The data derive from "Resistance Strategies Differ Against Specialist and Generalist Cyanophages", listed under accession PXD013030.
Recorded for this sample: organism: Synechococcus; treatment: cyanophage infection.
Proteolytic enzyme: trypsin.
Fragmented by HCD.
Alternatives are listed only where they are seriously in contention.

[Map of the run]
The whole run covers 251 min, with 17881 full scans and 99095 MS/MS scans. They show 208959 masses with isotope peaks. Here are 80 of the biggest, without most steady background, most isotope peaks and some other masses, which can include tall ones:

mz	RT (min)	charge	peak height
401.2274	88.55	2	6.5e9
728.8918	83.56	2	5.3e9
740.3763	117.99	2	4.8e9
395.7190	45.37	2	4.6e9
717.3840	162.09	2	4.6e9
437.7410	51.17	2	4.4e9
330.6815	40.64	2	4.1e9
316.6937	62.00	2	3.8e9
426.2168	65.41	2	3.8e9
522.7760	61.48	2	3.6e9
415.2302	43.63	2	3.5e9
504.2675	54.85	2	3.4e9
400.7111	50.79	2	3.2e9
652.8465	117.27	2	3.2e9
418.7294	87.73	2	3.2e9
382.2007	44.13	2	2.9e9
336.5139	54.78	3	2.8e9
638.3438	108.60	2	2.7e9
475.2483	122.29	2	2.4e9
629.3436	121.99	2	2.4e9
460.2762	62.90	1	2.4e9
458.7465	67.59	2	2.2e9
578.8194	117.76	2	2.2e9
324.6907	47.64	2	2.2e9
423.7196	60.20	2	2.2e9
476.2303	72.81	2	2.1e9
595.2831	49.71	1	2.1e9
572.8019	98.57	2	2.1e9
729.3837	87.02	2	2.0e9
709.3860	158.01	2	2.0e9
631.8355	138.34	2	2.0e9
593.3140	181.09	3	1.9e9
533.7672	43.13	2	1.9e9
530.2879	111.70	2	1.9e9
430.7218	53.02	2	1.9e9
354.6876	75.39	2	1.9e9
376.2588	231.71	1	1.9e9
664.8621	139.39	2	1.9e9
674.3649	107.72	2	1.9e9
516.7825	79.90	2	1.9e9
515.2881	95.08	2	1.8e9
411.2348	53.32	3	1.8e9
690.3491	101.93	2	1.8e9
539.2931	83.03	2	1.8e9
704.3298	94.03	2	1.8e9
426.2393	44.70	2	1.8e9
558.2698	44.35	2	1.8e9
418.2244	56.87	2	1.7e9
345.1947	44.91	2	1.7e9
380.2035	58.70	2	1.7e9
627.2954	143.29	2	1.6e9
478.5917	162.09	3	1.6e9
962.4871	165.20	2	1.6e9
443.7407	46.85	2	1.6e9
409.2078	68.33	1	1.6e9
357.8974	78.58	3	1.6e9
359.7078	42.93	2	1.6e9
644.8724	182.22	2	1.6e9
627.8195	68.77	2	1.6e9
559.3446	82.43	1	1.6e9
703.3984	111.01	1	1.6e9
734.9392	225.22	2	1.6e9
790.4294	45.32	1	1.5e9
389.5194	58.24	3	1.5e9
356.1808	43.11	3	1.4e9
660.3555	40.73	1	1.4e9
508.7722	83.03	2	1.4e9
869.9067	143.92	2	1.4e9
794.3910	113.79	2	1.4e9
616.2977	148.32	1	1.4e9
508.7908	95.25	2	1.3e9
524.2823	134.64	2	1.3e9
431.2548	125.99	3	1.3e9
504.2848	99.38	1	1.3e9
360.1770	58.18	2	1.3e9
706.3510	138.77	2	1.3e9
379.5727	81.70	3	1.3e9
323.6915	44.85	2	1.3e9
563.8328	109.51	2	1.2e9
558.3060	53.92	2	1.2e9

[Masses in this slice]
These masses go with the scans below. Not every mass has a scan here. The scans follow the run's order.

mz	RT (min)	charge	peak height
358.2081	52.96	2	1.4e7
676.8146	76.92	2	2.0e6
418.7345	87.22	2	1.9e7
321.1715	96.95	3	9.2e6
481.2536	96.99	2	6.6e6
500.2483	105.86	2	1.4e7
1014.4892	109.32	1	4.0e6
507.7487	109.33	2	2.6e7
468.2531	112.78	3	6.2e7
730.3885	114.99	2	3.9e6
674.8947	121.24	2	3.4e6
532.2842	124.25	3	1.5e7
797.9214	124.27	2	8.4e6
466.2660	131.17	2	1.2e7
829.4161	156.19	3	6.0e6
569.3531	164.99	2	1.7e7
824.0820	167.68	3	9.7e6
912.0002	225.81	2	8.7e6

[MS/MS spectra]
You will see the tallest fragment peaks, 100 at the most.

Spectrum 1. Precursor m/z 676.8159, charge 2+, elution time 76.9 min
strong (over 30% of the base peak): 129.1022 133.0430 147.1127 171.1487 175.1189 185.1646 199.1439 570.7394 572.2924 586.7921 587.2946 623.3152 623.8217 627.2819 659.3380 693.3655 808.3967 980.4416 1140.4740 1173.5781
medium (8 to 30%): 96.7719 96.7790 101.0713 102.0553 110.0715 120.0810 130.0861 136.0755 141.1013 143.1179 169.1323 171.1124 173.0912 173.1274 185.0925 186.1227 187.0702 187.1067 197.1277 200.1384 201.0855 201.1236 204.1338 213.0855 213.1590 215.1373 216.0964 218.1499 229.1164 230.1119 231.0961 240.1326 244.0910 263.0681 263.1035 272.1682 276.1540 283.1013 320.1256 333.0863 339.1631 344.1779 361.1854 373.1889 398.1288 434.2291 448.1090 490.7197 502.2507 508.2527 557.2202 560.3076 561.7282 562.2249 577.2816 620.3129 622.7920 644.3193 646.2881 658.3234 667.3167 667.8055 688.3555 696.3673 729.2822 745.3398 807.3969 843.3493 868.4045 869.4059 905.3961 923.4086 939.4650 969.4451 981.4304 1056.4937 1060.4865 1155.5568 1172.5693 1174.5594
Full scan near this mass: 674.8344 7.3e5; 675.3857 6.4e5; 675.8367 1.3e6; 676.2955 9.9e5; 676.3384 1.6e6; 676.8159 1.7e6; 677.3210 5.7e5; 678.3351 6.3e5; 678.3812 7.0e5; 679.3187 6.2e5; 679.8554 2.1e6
First choice: VLC[+57.0215]GDN[+0.9840]GKFGER
ID confidence: high, 99%
Interpreted peaks:
  102.0553 imm(E)
  120.0810 imm(F)
  133.0430 imm(C(cam))
  175.1189 y1
  185.1646 a2
  213.1590 b2
  333.0863 int. C[+57.0215]GD
  361.1854 y3
  373.1889 b3
  448.1090 int. C[+57.0215]GDN[+0.9840]
  490.7197 y9++
  508.2527 y4
  561.7282 y10-H2O++
  562.2249 y10-NH3++
  570.7394 y10++
  627.2819 y11++
  667.8055 parent-H2O++
  693.3655 y6
  808.3967 y7
  923.4086 y8
  980.4416 y9
  1140.4740 y10

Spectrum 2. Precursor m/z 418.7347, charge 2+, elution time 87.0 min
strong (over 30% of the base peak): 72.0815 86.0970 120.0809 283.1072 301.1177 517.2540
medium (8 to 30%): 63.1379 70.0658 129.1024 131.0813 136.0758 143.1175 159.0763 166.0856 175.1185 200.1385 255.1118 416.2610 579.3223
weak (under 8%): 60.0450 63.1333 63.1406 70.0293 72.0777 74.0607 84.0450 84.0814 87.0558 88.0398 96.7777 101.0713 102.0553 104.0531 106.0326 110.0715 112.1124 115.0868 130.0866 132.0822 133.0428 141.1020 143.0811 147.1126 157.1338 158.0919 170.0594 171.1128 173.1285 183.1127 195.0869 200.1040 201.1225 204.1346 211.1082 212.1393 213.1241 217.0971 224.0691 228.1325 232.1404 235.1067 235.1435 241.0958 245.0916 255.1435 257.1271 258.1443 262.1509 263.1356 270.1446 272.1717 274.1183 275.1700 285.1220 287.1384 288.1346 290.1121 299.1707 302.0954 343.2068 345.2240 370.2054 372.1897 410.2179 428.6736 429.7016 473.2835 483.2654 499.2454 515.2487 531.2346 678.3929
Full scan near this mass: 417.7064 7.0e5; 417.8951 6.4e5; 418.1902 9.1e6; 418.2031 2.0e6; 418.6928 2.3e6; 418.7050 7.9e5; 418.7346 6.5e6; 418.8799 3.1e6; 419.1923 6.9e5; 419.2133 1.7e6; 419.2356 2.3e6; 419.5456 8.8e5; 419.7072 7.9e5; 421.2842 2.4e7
First choice: SAVYALGR
ID confidence: fairly high, 85%
Interpreted peaks:
  60.0450 a1
  72.0815 imm(V)
  86.0970 imm(L/I)
  131.0813 a2
  136.0758 imm(Y)
  158.0919 y1-NH3
  159.0763 b2
  175.1185 y1
  232.1404 y2
  258.1443 b3
  345.2240 y3
  410.2179 parent-NH3++
  416.2610 y4
  579.3223 y5
  678.3929 y6

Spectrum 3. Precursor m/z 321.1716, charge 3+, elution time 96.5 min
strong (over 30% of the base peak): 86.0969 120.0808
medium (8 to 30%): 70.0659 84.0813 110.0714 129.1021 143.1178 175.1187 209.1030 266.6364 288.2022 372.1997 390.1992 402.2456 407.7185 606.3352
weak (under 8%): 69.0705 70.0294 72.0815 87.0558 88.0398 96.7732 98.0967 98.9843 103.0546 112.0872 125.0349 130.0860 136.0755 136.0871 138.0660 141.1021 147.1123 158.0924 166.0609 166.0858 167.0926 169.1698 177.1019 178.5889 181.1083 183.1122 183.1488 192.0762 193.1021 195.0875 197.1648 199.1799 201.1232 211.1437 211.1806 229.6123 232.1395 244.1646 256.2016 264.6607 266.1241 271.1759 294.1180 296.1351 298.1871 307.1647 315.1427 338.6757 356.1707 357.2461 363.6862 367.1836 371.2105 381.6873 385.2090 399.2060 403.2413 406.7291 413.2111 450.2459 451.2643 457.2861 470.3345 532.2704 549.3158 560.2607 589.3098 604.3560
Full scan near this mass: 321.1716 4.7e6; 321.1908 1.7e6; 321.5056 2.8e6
First choice: FAHGFNIR
ID confidence: high, 99%
Interpreted peaks:
  86.0969 imm(L/I)
  87.0558 imm(N)
  110.0714 imm(H)
  112.0872 imm(R-NH3)
  120.0808 imm(F)
  158.0924 y1-NH3
  167.0926 int. HG-CO
  175.1187 y1
  178.5889 b3++
  181.1083 int. AH-CO
  195.0875 int. HG
  209.1030 int. AH
  266.1241 int. AHG
  271.1759 y2-NH3
  288.2022 y2
  356.1707 b3
  363.6862 y6-NH3++
  372.1997 y6++
  399.2060 y7-NH3++
  402.2456 y3
  407.7185 y7++
  549.3158 y4
  560.2607 b5
  589.3098 y5-NH3
  606.3352 y5

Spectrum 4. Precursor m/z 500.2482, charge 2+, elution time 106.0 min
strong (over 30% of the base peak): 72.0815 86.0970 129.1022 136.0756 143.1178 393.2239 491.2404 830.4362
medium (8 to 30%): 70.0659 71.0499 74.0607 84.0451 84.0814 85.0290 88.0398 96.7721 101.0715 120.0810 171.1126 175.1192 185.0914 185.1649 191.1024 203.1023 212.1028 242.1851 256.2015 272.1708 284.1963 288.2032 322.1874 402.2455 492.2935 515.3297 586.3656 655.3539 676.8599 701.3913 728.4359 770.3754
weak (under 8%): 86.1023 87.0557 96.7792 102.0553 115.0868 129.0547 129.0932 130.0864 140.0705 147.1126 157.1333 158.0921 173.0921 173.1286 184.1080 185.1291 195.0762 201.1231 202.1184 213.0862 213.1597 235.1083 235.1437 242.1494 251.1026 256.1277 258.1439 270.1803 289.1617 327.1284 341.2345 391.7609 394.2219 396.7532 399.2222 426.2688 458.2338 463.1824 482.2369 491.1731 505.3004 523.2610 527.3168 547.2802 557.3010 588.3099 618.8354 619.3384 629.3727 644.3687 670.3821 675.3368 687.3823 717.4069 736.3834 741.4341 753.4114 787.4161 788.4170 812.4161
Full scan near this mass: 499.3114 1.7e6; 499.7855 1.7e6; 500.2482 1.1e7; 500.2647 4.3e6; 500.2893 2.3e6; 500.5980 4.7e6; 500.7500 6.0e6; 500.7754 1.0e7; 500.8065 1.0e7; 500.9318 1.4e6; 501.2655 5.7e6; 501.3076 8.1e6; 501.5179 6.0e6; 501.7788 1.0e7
First choice: QTDYVAFR
ID confidence: high, 99%
Interpreted peaks:
  72.0815 imm(V)
  74.0607 imm(T)
  84.0451 imm(Q-NH3)
  88.0398 imm(D)
  101.0715 a1
  120.0810 imm(F)
  136.0756 imm(Y)
  158.0921 y1-NH3
  175.1192 y1
  202.1184 a2
  212.1028 b2-H2O
  213.0862 b2-NH3
  322.1874 y2
  327.1284 b3-H2O
  393.2239 y3
  491.1731 b4-NH3
  491.2404 parent-H2O++
  492.2935 y4
  655.3539 y5
  770.3754 y6

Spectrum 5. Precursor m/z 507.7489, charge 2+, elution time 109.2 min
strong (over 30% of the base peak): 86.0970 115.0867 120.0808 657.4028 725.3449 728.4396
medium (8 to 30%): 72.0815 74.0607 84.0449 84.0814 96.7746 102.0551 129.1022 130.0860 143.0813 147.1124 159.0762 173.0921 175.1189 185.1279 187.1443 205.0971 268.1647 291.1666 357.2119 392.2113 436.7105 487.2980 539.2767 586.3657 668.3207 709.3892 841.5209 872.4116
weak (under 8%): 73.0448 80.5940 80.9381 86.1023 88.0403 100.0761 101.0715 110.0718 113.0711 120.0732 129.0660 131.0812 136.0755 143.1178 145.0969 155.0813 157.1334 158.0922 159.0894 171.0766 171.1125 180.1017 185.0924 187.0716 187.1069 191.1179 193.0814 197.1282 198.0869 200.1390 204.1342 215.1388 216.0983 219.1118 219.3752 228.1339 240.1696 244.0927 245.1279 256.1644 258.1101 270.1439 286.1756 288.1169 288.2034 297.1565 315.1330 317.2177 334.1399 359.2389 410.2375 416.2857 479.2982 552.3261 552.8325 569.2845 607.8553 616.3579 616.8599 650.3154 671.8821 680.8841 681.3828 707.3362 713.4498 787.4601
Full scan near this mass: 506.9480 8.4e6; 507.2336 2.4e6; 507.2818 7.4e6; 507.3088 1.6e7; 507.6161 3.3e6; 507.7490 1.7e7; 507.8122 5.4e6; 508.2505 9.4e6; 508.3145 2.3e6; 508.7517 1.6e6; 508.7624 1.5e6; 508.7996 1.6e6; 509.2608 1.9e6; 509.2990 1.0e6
First choice: AAFGEFTSGK
ID confidence: high, 99%
Interpreted peaks:
  74.0607 imm(T)
  84.0449 imm(E-H2O)
  84.0814 imm(K-NH3)
  102.0551 imm(E)
  115.0867 a2
  120.0808 imm(F)
  129.1022 y1-H2O
  130.0860 y1-NH3
  143.0813 b2
  147.1124 y1
  187.1069 y2-NH3
  204.1342 y2
  270.1439 y5++
  291.1666 y3
  334.1399 int. FGE
  392.2113 y4
  436.7105 y8++
  539.2767 y5
  650.3154 y6-H2O
  668.3207 y6
  707.3362 y7-H2O
  725.3449 y7
  872.4116 y8

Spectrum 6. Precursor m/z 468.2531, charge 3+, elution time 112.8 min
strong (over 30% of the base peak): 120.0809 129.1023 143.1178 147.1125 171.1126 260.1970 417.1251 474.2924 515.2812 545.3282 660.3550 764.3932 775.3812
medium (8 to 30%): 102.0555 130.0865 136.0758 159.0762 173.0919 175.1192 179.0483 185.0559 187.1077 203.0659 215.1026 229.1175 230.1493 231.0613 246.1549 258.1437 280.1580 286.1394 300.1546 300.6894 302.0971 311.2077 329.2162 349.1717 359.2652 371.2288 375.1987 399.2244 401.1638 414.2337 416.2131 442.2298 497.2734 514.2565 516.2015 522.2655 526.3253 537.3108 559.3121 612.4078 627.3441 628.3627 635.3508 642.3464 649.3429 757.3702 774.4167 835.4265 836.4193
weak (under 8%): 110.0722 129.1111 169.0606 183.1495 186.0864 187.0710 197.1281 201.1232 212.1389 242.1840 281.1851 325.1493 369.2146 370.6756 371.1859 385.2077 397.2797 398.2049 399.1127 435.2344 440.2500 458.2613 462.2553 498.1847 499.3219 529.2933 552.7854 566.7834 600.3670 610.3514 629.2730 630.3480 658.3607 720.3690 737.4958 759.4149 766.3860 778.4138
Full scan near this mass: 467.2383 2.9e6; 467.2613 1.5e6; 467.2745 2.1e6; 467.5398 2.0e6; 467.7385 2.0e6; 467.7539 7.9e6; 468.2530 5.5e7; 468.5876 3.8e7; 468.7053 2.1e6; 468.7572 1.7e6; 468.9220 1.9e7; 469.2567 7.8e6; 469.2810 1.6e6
First choice: TKVEGIDDADVLK
ID confidence: high, 99%
Interpreted peaks:
  102.0555 imm(E)
  129.1023 y1-H2O
  130.0865 y1-NH3
  147.1125 y1
  212.1389 b2-H2O
  230.1493 b2
  242.1840 y2-H2O
  258.1437 b5++
  260.1970 y2
  286.1394 int. VEG
  300.1546 int. EGI
  302.0971 int. DDA
  311.2077 b3-H2O
  329.2162 b3
  359.2652 y3
  399.2244 int. VEGI
  401.1638 int. GIDD
  414.2337 int. KVEG
  417.1251 int. DDAD
  440.2500 b4-H2O
  458.2613 b4
  474.2924 y4
  497.2734 b5-H2O
  515.2812 b5
  545.3282 y5
  600.3670 a6
  610.3514 b6-H2O
  628.3627 b6
  642.3464 y6-H2O
  660.3550 y6
  757.3702 y7-H2O
  775.3812 y7

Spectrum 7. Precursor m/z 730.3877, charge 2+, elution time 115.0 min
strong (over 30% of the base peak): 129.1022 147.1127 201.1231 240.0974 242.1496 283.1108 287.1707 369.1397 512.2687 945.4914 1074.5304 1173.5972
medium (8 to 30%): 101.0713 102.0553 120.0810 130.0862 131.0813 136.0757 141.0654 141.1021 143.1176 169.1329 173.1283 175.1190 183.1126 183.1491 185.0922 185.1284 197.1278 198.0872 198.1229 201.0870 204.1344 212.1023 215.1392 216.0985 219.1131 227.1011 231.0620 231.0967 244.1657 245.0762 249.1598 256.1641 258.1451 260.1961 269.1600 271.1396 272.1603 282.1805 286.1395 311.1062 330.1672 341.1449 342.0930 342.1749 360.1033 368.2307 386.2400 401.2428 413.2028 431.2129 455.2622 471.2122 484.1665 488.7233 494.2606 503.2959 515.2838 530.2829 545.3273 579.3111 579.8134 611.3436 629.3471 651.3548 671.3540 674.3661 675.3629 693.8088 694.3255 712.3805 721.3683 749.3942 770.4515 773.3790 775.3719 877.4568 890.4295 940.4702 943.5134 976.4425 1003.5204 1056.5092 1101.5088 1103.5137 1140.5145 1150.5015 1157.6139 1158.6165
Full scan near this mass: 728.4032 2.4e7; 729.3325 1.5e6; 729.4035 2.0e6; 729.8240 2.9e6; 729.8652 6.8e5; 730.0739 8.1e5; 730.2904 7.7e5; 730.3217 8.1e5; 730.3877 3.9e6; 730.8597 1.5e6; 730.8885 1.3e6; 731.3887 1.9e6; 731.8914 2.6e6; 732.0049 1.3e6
Compared with scan 6, this peptide measures about 57.02 Da heavier. Recurring here: scan 6's y1, y2, y5 and y7. Moved by the same mass: scan 6's b2 to 287.1707, b3 to 386.2400, b4 to 515.2838.
First choice: [+57.0215]-TKVEGIDDADVLK
ID confidence: medium, 70%
Interpreted peaks:
  102.0553 imm(E)
  129.1022 y1-H2O
  130.0862 y1-NH3
  131.0813 a1
  147.1127 y1
  260.1961 y2
  269.1600 b2-H2O
  286.1395 int. VEG
  287.1707 b2
  368.2307 b3-H2O
  386.2400 b3
  515.2838 b4
  545.3273 y5
  651.3548 y12++
  721.3683 parent-H2O++
  775.3719 y7
  945.4914 y9
  1056.5092 y10-H2O
  1074.5304 y10
  1101.5088 b10
  1173.5972 y11

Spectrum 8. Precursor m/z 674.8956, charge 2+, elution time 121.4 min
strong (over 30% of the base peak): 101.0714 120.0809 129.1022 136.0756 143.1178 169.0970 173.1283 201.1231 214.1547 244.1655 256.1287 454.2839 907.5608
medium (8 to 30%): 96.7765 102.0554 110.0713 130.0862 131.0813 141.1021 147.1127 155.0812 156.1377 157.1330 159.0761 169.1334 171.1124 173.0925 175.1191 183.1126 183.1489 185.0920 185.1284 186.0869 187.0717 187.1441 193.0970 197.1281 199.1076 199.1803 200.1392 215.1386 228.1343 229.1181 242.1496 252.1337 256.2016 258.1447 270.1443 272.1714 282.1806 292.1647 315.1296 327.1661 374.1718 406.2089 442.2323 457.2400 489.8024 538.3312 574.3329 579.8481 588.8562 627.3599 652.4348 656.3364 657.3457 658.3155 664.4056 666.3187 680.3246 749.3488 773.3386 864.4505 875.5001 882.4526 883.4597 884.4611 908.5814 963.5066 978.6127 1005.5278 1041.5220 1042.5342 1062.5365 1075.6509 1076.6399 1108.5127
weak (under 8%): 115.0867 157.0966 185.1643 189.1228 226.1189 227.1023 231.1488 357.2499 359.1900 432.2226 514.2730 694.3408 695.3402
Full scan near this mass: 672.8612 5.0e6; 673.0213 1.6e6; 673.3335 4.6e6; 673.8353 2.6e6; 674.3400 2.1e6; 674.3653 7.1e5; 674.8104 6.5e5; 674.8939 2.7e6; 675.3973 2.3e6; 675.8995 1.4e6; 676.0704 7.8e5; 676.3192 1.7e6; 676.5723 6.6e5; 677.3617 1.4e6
First choice: ATTPAPSAPVVLPK
ID confidence: high, 99%
Interpreted peaks:
  129.1022 y1-H2O
  130.0862 y1-NH3
  147.1127 y1
  155.0812 b2-H2O
  173.0925 b2
  244.1655 y2
  252.1337 int. TPA-H2O
  256.1287 b3-H2O
  270.1443 int. TPA
  327.1661 int. APSA
  357.2499 y3
  442.2323 b5
  454.2839 y9++
  489.8024 y10++
  538.3312 y11++
  579.8481 y12-H2O++
  588.8562 y12++
  652.4348 y6
  907.5608 y9
  1075.6509 y11

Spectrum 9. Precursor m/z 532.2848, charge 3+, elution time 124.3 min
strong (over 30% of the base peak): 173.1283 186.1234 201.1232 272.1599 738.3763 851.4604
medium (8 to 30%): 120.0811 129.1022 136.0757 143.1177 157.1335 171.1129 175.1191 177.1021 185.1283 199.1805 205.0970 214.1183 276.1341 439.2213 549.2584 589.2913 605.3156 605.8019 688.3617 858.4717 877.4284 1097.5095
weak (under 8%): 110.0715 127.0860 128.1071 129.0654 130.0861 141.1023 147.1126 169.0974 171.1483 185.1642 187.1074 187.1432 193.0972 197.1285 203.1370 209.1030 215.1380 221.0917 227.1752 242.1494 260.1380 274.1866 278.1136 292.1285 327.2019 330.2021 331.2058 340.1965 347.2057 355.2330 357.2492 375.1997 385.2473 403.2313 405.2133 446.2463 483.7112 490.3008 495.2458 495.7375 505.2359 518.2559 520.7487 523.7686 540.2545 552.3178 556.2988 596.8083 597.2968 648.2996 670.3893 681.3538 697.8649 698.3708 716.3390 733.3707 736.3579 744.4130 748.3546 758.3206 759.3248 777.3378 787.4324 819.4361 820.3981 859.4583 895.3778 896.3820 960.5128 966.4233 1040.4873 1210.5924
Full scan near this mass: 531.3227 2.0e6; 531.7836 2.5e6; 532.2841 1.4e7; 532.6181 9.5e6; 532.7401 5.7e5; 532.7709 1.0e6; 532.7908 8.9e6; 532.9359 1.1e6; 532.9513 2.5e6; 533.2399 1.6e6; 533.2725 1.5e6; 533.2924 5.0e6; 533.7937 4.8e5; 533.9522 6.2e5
First choice: TVAIIGYGSQGHAHAL
ID confidence: high, 99%
Interpreted peaks:
  110.0715 imm(H)
  136.0757 imm(Y)
  173.1283 a2
  185.1283 y2-H2O
  201.1232 b2
  203.1370 y2
  272.1599 b3
  278.1136 int. GYG
  340.1965 y3
  355.2330 int. AIIG
  357.2492 a4
  385.2473 b4
  439.2213 y9++
  520.7487 y10++
  540.2545 y11-H2O++
  549.2584 y11++
  605.3156 y6
  605.8019 y12++
  697.8649 y14++
  698.3708 y14++ M+1
  716.3390 y7-NH3
  733.3707 y7
  820.3981 y8
  877.4284 y9
  1040.4873 y10
  1097.5095 y11
  1210.5924 y12

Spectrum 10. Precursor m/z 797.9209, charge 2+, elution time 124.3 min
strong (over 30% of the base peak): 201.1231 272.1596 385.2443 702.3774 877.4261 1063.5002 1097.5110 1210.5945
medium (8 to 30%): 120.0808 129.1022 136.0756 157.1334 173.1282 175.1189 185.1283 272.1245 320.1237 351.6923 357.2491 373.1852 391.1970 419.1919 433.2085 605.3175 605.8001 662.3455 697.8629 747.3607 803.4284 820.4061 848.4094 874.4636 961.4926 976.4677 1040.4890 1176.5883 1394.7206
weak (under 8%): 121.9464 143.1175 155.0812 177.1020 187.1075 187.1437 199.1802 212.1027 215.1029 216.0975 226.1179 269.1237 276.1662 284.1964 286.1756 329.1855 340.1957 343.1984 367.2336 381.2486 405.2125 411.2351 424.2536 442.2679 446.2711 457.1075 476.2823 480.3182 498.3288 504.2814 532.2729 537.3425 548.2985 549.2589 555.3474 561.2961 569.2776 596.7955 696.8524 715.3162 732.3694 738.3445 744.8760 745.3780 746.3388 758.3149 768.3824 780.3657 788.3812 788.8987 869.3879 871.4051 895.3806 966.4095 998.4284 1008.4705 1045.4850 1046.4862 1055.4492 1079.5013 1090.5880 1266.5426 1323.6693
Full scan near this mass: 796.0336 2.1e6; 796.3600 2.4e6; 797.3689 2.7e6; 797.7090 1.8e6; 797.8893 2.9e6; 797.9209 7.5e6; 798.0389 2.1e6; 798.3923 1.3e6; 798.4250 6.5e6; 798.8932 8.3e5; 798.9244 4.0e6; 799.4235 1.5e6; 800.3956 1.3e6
The same neutral mass as scan 9, at another charge and at about the same time. Shared peaks include that scan's y8, y9, y10, y11, y11++, y12, y12++ and y14++.
First choice: TVAIIGYGSQGHAHAL
ID confidence: high, 99%
Interpreted peaks:
  136.0756 imm(Y)
  173.1282 a2
  185.1283 y2-H2O
  201.1231 b2
  216.0975 int. SQ
  272.1596 b3
  284.1964 int. VAI
  340.1957 y3
  357.2491 a4
  367.2336 b4-H2O
  385.2443 b4
  391.1970 int. IGYG
  411.2351 y4
  480.3182 b5-H2O
  498.3288 b5
  537.3425 b6-H2O
  548.2985 y5
  549.2589 y11++
  555.3474 b6
  596.7955 y12-H2O++
  605.3175 y6
  605.8001 y12++
  662.3455 y13++
  696.8524 b14++
  697.8629 y14++
  732.3694 b15++
  820.4061 y8
  877.4261 y9
  1040.4890 y10
  1079.5013 y11-H2O
  1097.5110 y11
  1210.5945 y12
  1323.6693 y13
  1394.7206 y14

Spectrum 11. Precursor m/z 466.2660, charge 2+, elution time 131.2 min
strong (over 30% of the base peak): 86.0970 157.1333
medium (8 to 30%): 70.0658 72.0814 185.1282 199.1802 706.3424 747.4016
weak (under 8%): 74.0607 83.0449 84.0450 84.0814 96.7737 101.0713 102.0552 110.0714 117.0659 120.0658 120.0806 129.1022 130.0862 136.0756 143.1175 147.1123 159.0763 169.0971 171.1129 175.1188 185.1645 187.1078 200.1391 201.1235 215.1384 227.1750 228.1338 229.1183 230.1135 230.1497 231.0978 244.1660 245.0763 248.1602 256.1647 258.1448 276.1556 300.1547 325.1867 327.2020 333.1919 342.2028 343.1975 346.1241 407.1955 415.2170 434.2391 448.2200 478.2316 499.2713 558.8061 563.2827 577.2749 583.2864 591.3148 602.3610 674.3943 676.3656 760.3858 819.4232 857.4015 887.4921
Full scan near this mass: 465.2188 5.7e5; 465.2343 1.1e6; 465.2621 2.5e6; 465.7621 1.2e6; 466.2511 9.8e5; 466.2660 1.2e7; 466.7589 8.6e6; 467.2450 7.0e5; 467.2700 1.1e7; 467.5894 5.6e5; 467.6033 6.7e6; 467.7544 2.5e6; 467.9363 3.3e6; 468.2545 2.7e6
First choice: AIALETWK
ID confidence: high, 99%
Interpreted peaks:
  74.0607 imm(T)
  84.0450 imm(E-H2O)
  84.0814 imm(K-NH3)
  86.0970 imm(L/I)
  102.0552 imm(E)
  129.1022 y1-H2O
  130.0862 y1-NH3
  147.1123 y1
  157.1333 a2
  185.1282 b2
  231.0978 int. ET
  256.1647 b3
  333.1919 y2
  415.2170 int. ALET
  434.2391 y3
  563.2827 y4
  676.3656 y5
  747.4016 y6

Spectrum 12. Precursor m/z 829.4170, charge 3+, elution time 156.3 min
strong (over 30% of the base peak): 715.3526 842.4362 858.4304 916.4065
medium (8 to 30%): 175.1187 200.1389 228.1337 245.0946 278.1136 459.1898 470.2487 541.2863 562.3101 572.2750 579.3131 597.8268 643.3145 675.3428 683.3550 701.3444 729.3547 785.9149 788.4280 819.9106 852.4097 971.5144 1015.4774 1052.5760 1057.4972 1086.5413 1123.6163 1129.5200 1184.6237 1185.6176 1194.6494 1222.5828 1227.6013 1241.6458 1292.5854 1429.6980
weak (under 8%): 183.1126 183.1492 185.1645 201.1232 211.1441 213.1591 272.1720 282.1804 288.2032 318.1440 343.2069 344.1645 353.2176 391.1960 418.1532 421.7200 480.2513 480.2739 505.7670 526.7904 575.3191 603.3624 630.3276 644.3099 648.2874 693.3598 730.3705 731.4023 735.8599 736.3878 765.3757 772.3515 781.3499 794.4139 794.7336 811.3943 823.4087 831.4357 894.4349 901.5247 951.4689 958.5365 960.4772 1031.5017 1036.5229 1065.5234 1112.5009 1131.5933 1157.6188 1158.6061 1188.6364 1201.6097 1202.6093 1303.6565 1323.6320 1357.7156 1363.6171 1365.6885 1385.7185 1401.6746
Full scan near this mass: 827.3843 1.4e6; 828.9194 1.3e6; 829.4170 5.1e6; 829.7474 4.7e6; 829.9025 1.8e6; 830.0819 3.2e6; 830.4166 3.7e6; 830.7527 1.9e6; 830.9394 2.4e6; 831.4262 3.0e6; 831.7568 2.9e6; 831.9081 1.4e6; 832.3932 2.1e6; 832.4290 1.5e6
First choice: LRNESELPIAAYNVSGEYSM[+15.9949]VK
ID confidence: fairly high, 90%
Interpreted peaks:
  282.1804 int. PIA
  353.2176 int. PIAA
  421.7200 b7++
  470.2487 b8++
  480.2513 y4
  526.7904 b9++
  562.3101 b10++
  579.3131 y5-CH4SO
  597.8268 b11++
  630.3276 int. PIAAYN
  643.3145 y5
  729.3547 b6
  736.3878 b13++
  765.3757 y14-H2O++
  772.3515 y6
  785.9149 b14++
  823.4087 parent-H2O+++
  842.4362 b7
  852.4097 y8-CH4SO
  916.4065 y8
  1015.4774 y9
  1052.5760 b9
  1065.5234 y10-CH4SO
  1112.5009 y10-NH3
  1123.6163 b10
  1129.5200 y10
  1194.6494 b11
  1292.5854 y11
  1357.7156 b12
  1363.6171 y12
Further peaks fit a co-eluting peptide: QVPM[+15.9949]VDLPLGATEDR (2+, m/z 828.92): y1 175.1187, b2 228.1337, y8 858.4304, y9 971.5144, y10 1086.5413, y11 1185.6176, y13 1429.6980

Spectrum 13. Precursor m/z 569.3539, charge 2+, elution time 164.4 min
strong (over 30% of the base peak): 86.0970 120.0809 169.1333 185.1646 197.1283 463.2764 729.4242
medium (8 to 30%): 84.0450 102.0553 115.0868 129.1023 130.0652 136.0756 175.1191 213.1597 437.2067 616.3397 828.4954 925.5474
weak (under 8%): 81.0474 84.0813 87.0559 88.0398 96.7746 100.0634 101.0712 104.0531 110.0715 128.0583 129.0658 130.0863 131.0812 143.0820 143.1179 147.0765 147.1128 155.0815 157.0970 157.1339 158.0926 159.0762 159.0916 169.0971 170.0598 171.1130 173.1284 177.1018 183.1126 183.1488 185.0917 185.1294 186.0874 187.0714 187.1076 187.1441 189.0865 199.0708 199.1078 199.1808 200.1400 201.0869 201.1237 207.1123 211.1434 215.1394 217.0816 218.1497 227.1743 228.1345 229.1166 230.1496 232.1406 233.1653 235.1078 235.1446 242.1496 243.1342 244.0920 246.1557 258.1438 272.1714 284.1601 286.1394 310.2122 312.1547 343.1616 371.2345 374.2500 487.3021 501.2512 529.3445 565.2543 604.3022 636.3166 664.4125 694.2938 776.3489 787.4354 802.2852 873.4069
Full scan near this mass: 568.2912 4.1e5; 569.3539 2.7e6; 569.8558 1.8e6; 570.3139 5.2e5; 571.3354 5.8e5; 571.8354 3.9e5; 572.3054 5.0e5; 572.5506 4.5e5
First choice: LVPVLEQIAR
ID confidence: high, 99%
Interpreted peaks:
  84.0450 imm(E-H2O)
  86.0970 imm(L/I)
  101.0712 imm(Q)
  102.0553 imm(E)
  157.1339 int. IA-CO
  158.0926 y1-NH3
  169.1333 int. VP-CO
  175.1191 y1
  185.1294 int. IA
  185.1646 a2
  197.1283 int. VP
  213.1597 b2
  215.1394 int. LE-CO
  242.1496 int. QI
  243.1342 int. LE
  246.1557 y2
  310.2122 b3
  463.2764 y8++
  487.3021 y4
  616.3397 y5
  729.4242 y6
  828.4954 y7
  925.5474 y8

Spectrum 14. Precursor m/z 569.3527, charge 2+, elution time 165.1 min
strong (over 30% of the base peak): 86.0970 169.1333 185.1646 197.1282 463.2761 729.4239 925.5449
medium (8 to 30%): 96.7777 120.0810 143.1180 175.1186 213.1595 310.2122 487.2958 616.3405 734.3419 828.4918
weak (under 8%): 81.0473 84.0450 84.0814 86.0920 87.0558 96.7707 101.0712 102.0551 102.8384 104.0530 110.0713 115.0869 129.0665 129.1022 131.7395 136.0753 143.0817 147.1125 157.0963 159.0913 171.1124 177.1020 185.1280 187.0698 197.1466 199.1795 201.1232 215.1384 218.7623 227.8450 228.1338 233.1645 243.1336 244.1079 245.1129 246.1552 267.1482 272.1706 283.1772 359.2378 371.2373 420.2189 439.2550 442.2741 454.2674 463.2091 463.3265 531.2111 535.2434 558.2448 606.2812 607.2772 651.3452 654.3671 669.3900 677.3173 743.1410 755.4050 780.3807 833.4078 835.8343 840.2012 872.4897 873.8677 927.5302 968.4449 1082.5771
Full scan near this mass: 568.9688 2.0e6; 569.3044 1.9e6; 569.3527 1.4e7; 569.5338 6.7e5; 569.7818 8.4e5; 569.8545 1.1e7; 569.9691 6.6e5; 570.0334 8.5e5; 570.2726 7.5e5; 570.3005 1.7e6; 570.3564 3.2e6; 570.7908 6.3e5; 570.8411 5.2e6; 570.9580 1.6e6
The same precursor as scan 13. Shared peaks include that scan's y1, y2, y4, y5, y6, y7, y8 and y8++.
First choice: LVPVLEQIAR
ID confidence: high, 99%
Interpreted peaks:
  84.0450 imm(E-H2O)
  86.0970 imm(L/I)
  101.0712 imm(Q)
  102.0551 imm(E)
  169.1333 int. VP-CO
  175.1186 y1
  185.1280 int. IA
  185.1646 a2
  197.1282 int. VP
  213.1595 b2
  215.1384 int. LE-CO
  243.1336 int. LE
  246.1552 y2
  310.2122 b3
  359.2378 y3
  439.2550 int. PVLE
  454.2674 y8-H2O++
  463.2761 y8++
  487.2958 y4
  616.3405 y5
  729.4239 y6
  828.4918 y7
  925.5449 y8

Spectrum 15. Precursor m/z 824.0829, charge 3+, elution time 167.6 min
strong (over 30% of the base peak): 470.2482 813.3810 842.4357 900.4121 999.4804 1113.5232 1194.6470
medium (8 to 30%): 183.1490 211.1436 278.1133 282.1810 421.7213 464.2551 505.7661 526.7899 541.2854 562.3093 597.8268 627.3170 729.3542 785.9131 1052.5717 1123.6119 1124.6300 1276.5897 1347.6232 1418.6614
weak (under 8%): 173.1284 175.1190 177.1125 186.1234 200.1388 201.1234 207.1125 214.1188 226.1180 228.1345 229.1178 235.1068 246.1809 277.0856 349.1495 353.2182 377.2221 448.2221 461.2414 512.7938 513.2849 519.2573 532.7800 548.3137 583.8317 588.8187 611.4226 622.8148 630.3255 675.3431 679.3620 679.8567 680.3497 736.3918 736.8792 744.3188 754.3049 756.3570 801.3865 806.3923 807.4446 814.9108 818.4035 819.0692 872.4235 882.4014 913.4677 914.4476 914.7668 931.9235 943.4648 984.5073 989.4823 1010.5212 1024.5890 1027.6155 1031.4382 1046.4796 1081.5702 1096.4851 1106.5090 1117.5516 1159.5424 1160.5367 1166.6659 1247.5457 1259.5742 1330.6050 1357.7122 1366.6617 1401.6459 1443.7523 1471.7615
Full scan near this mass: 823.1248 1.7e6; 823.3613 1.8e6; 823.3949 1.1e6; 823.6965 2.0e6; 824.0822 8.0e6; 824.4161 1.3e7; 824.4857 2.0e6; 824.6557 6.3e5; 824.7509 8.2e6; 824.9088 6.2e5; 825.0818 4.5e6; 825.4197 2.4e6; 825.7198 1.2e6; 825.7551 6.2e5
Compared with scan 12, the neutral mass is about 16.00 Da lighter. Shared peaks include that scan's b9, b9++, b10, b10++, b11, b11++, b12 and b14++. Shifted by that mass: scan 12's y4 to 464.2551, y5 to 627.3170, y6 to 756.3570, y8 to 900.4121, y9 to 999.4804.
First choice: LRNESELPIAAYNVSGEYSMVK
ID confidence: high, 99%
Interpreted peaks:
  183.1490 int. LP-CO
  186.1234 int. NV-CO
  207.1125 int. AY-CO
  211.1436 int. LP
  214.1188 int. NV
  235.1068 int. AY
  246.1809 y2
  278.1133 int. YN
  282.1810 int. PIA
  349.1495 int. AYN
  353.2182 int. PIAA
  377.2221 y3
  421.7213 b7++
  448.2221 int. AYNV
  461.2414 b8-H2O++
  464.2551 y4
  470.2482 b8++
  526.7899 b9++
  562.3093 b10++
  588.8187 b11-H2O++
  597.8268 b11++
  627.3170 y5
  630.3255 int. PIAAYN
  679.3620 b12++
  729.3542 b6
  756.3570 y6
  785.9131 b14++
  806.3923 y15-NH3++
  813.3810 y7
  814.9108 y15++
  818.4035 parent-NH3+++
  842.4357 b7
  882.4014 y8-H2O
  900.4121 y8
  999.4804 y9
  1052.5717 b9
  1113.5232 y10
  1123.6119 b10
  1194.6470 b11
  1276.5897 y11
  1330.6050 y12-NH3
  1347.6232 y12
  1357.7122 b12
  1401.6459 y13-NH3
  1418.6614 y13
  1443.7523 a13
  1471.7615 b13

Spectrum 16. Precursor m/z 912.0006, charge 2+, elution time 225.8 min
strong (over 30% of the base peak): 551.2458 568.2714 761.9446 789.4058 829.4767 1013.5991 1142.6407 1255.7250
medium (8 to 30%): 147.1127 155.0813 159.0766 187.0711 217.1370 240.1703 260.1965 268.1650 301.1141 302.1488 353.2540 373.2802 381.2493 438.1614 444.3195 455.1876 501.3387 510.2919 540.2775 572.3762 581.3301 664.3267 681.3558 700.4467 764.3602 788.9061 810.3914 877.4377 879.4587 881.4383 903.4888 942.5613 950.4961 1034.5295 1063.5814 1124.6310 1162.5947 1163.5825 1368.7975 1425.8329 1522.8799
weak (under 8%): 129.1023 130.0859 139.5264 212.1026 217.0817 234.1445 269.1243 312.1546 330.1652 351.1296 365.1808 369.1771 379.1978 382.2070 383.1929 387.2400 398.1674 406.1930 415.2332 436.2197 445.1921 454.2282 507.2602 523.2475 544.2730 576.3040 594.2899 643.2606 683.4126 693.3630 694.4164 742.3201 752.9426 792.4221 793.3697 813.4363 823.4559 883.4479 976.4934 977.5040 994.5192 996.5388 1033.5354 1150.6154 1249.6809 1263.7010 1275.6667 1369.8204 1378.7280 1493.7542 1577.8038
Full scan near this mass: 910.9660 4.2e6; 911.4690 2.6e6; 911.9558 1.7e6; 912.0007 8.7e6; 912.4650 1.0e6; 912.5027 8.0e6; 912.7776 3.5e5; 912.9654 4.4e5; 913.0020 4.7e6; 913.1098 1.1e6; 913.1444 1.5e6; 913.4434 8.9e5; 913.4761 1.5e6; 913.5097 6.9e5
First choice: DANPGIIEALEQAGALLK
ID confidence: high, 99%
Interpreted peaks:
  129.1023 y1-H2O
  130.0859 y1-NH3
  147.1127 y1
  155.0813 int. PG
  159.0766 a2
  187.0711 b2
  212.1026 int. NP
  260.1965 y2
  268.1650 int. PGI
  269.1243 int. NPG
  301.1141 b3
  373.2802 y3
  381.2493 int. PGII
  382.2070 int. NPGI
  398.1674 b4
  438.1614 b5-NH3
  444.3195 y4
  455.1876 b5
  501.3387 y5
  510.2919 int. PGIIE
  540.2775 a6
  551.2458 b6-NH3
  568.2714 b6
  572.3762 y6
  581.3301 int. PGIIEA
  664.3267 b7-NH3
  681.3558 b7
  683.4126 y7-NH3
  752.9426 y15-H2O++
  761.9446 y15++
  793.3697 b8-NH3
  810.3914 b8
  829.4767 y8
  881.4383 b9
  903.4888 parent-NH3++
  942.5613 y9
  994.5192 b10
  1013.5991 y10
  1124.6310 y11-H2O
  1142.6407 y11
  1255.7250 y12
  1368.7975 y13
  1425.8329 y14
  1522.8799 y15

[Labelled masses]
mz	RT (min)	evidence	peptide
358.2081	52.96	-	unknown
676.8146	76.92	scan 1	VLC[+57.0215]GDN[+0.9840]GKFGER
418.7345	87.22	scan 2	SAVYALGR
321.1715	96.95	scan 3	FAHGFNIR
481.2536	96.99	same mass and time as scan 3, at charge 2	FAHGFNIR
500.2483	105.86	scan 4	QTDYVAFR
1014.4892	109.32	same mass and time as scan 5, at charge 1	AAFGEFTSGK
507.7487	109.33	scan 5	AAFGEFTSGK
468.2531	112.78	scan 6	TKVEGIDDADVLK
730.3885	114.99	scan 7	[+57.0215]-TKVEGIDDADVLK (uncertain)
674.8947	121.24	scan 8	ATTPAPSAPVVLPK
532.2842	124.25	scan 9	TVAIIGYGSQGHAHAL
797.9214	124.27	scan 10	TVAIIGYGSQGHAHAL
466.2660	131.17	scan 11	AIALETWK
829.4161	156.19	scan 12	LRNESELPIAAYNVSGEYSM[+15.9949]VK
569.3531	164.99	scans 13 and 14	LVPVLEQIAR
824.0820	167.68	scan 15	LRNESELPIAAYNVSGEYSMVK
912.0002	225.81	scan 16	DANPGIIEALEQAGALLK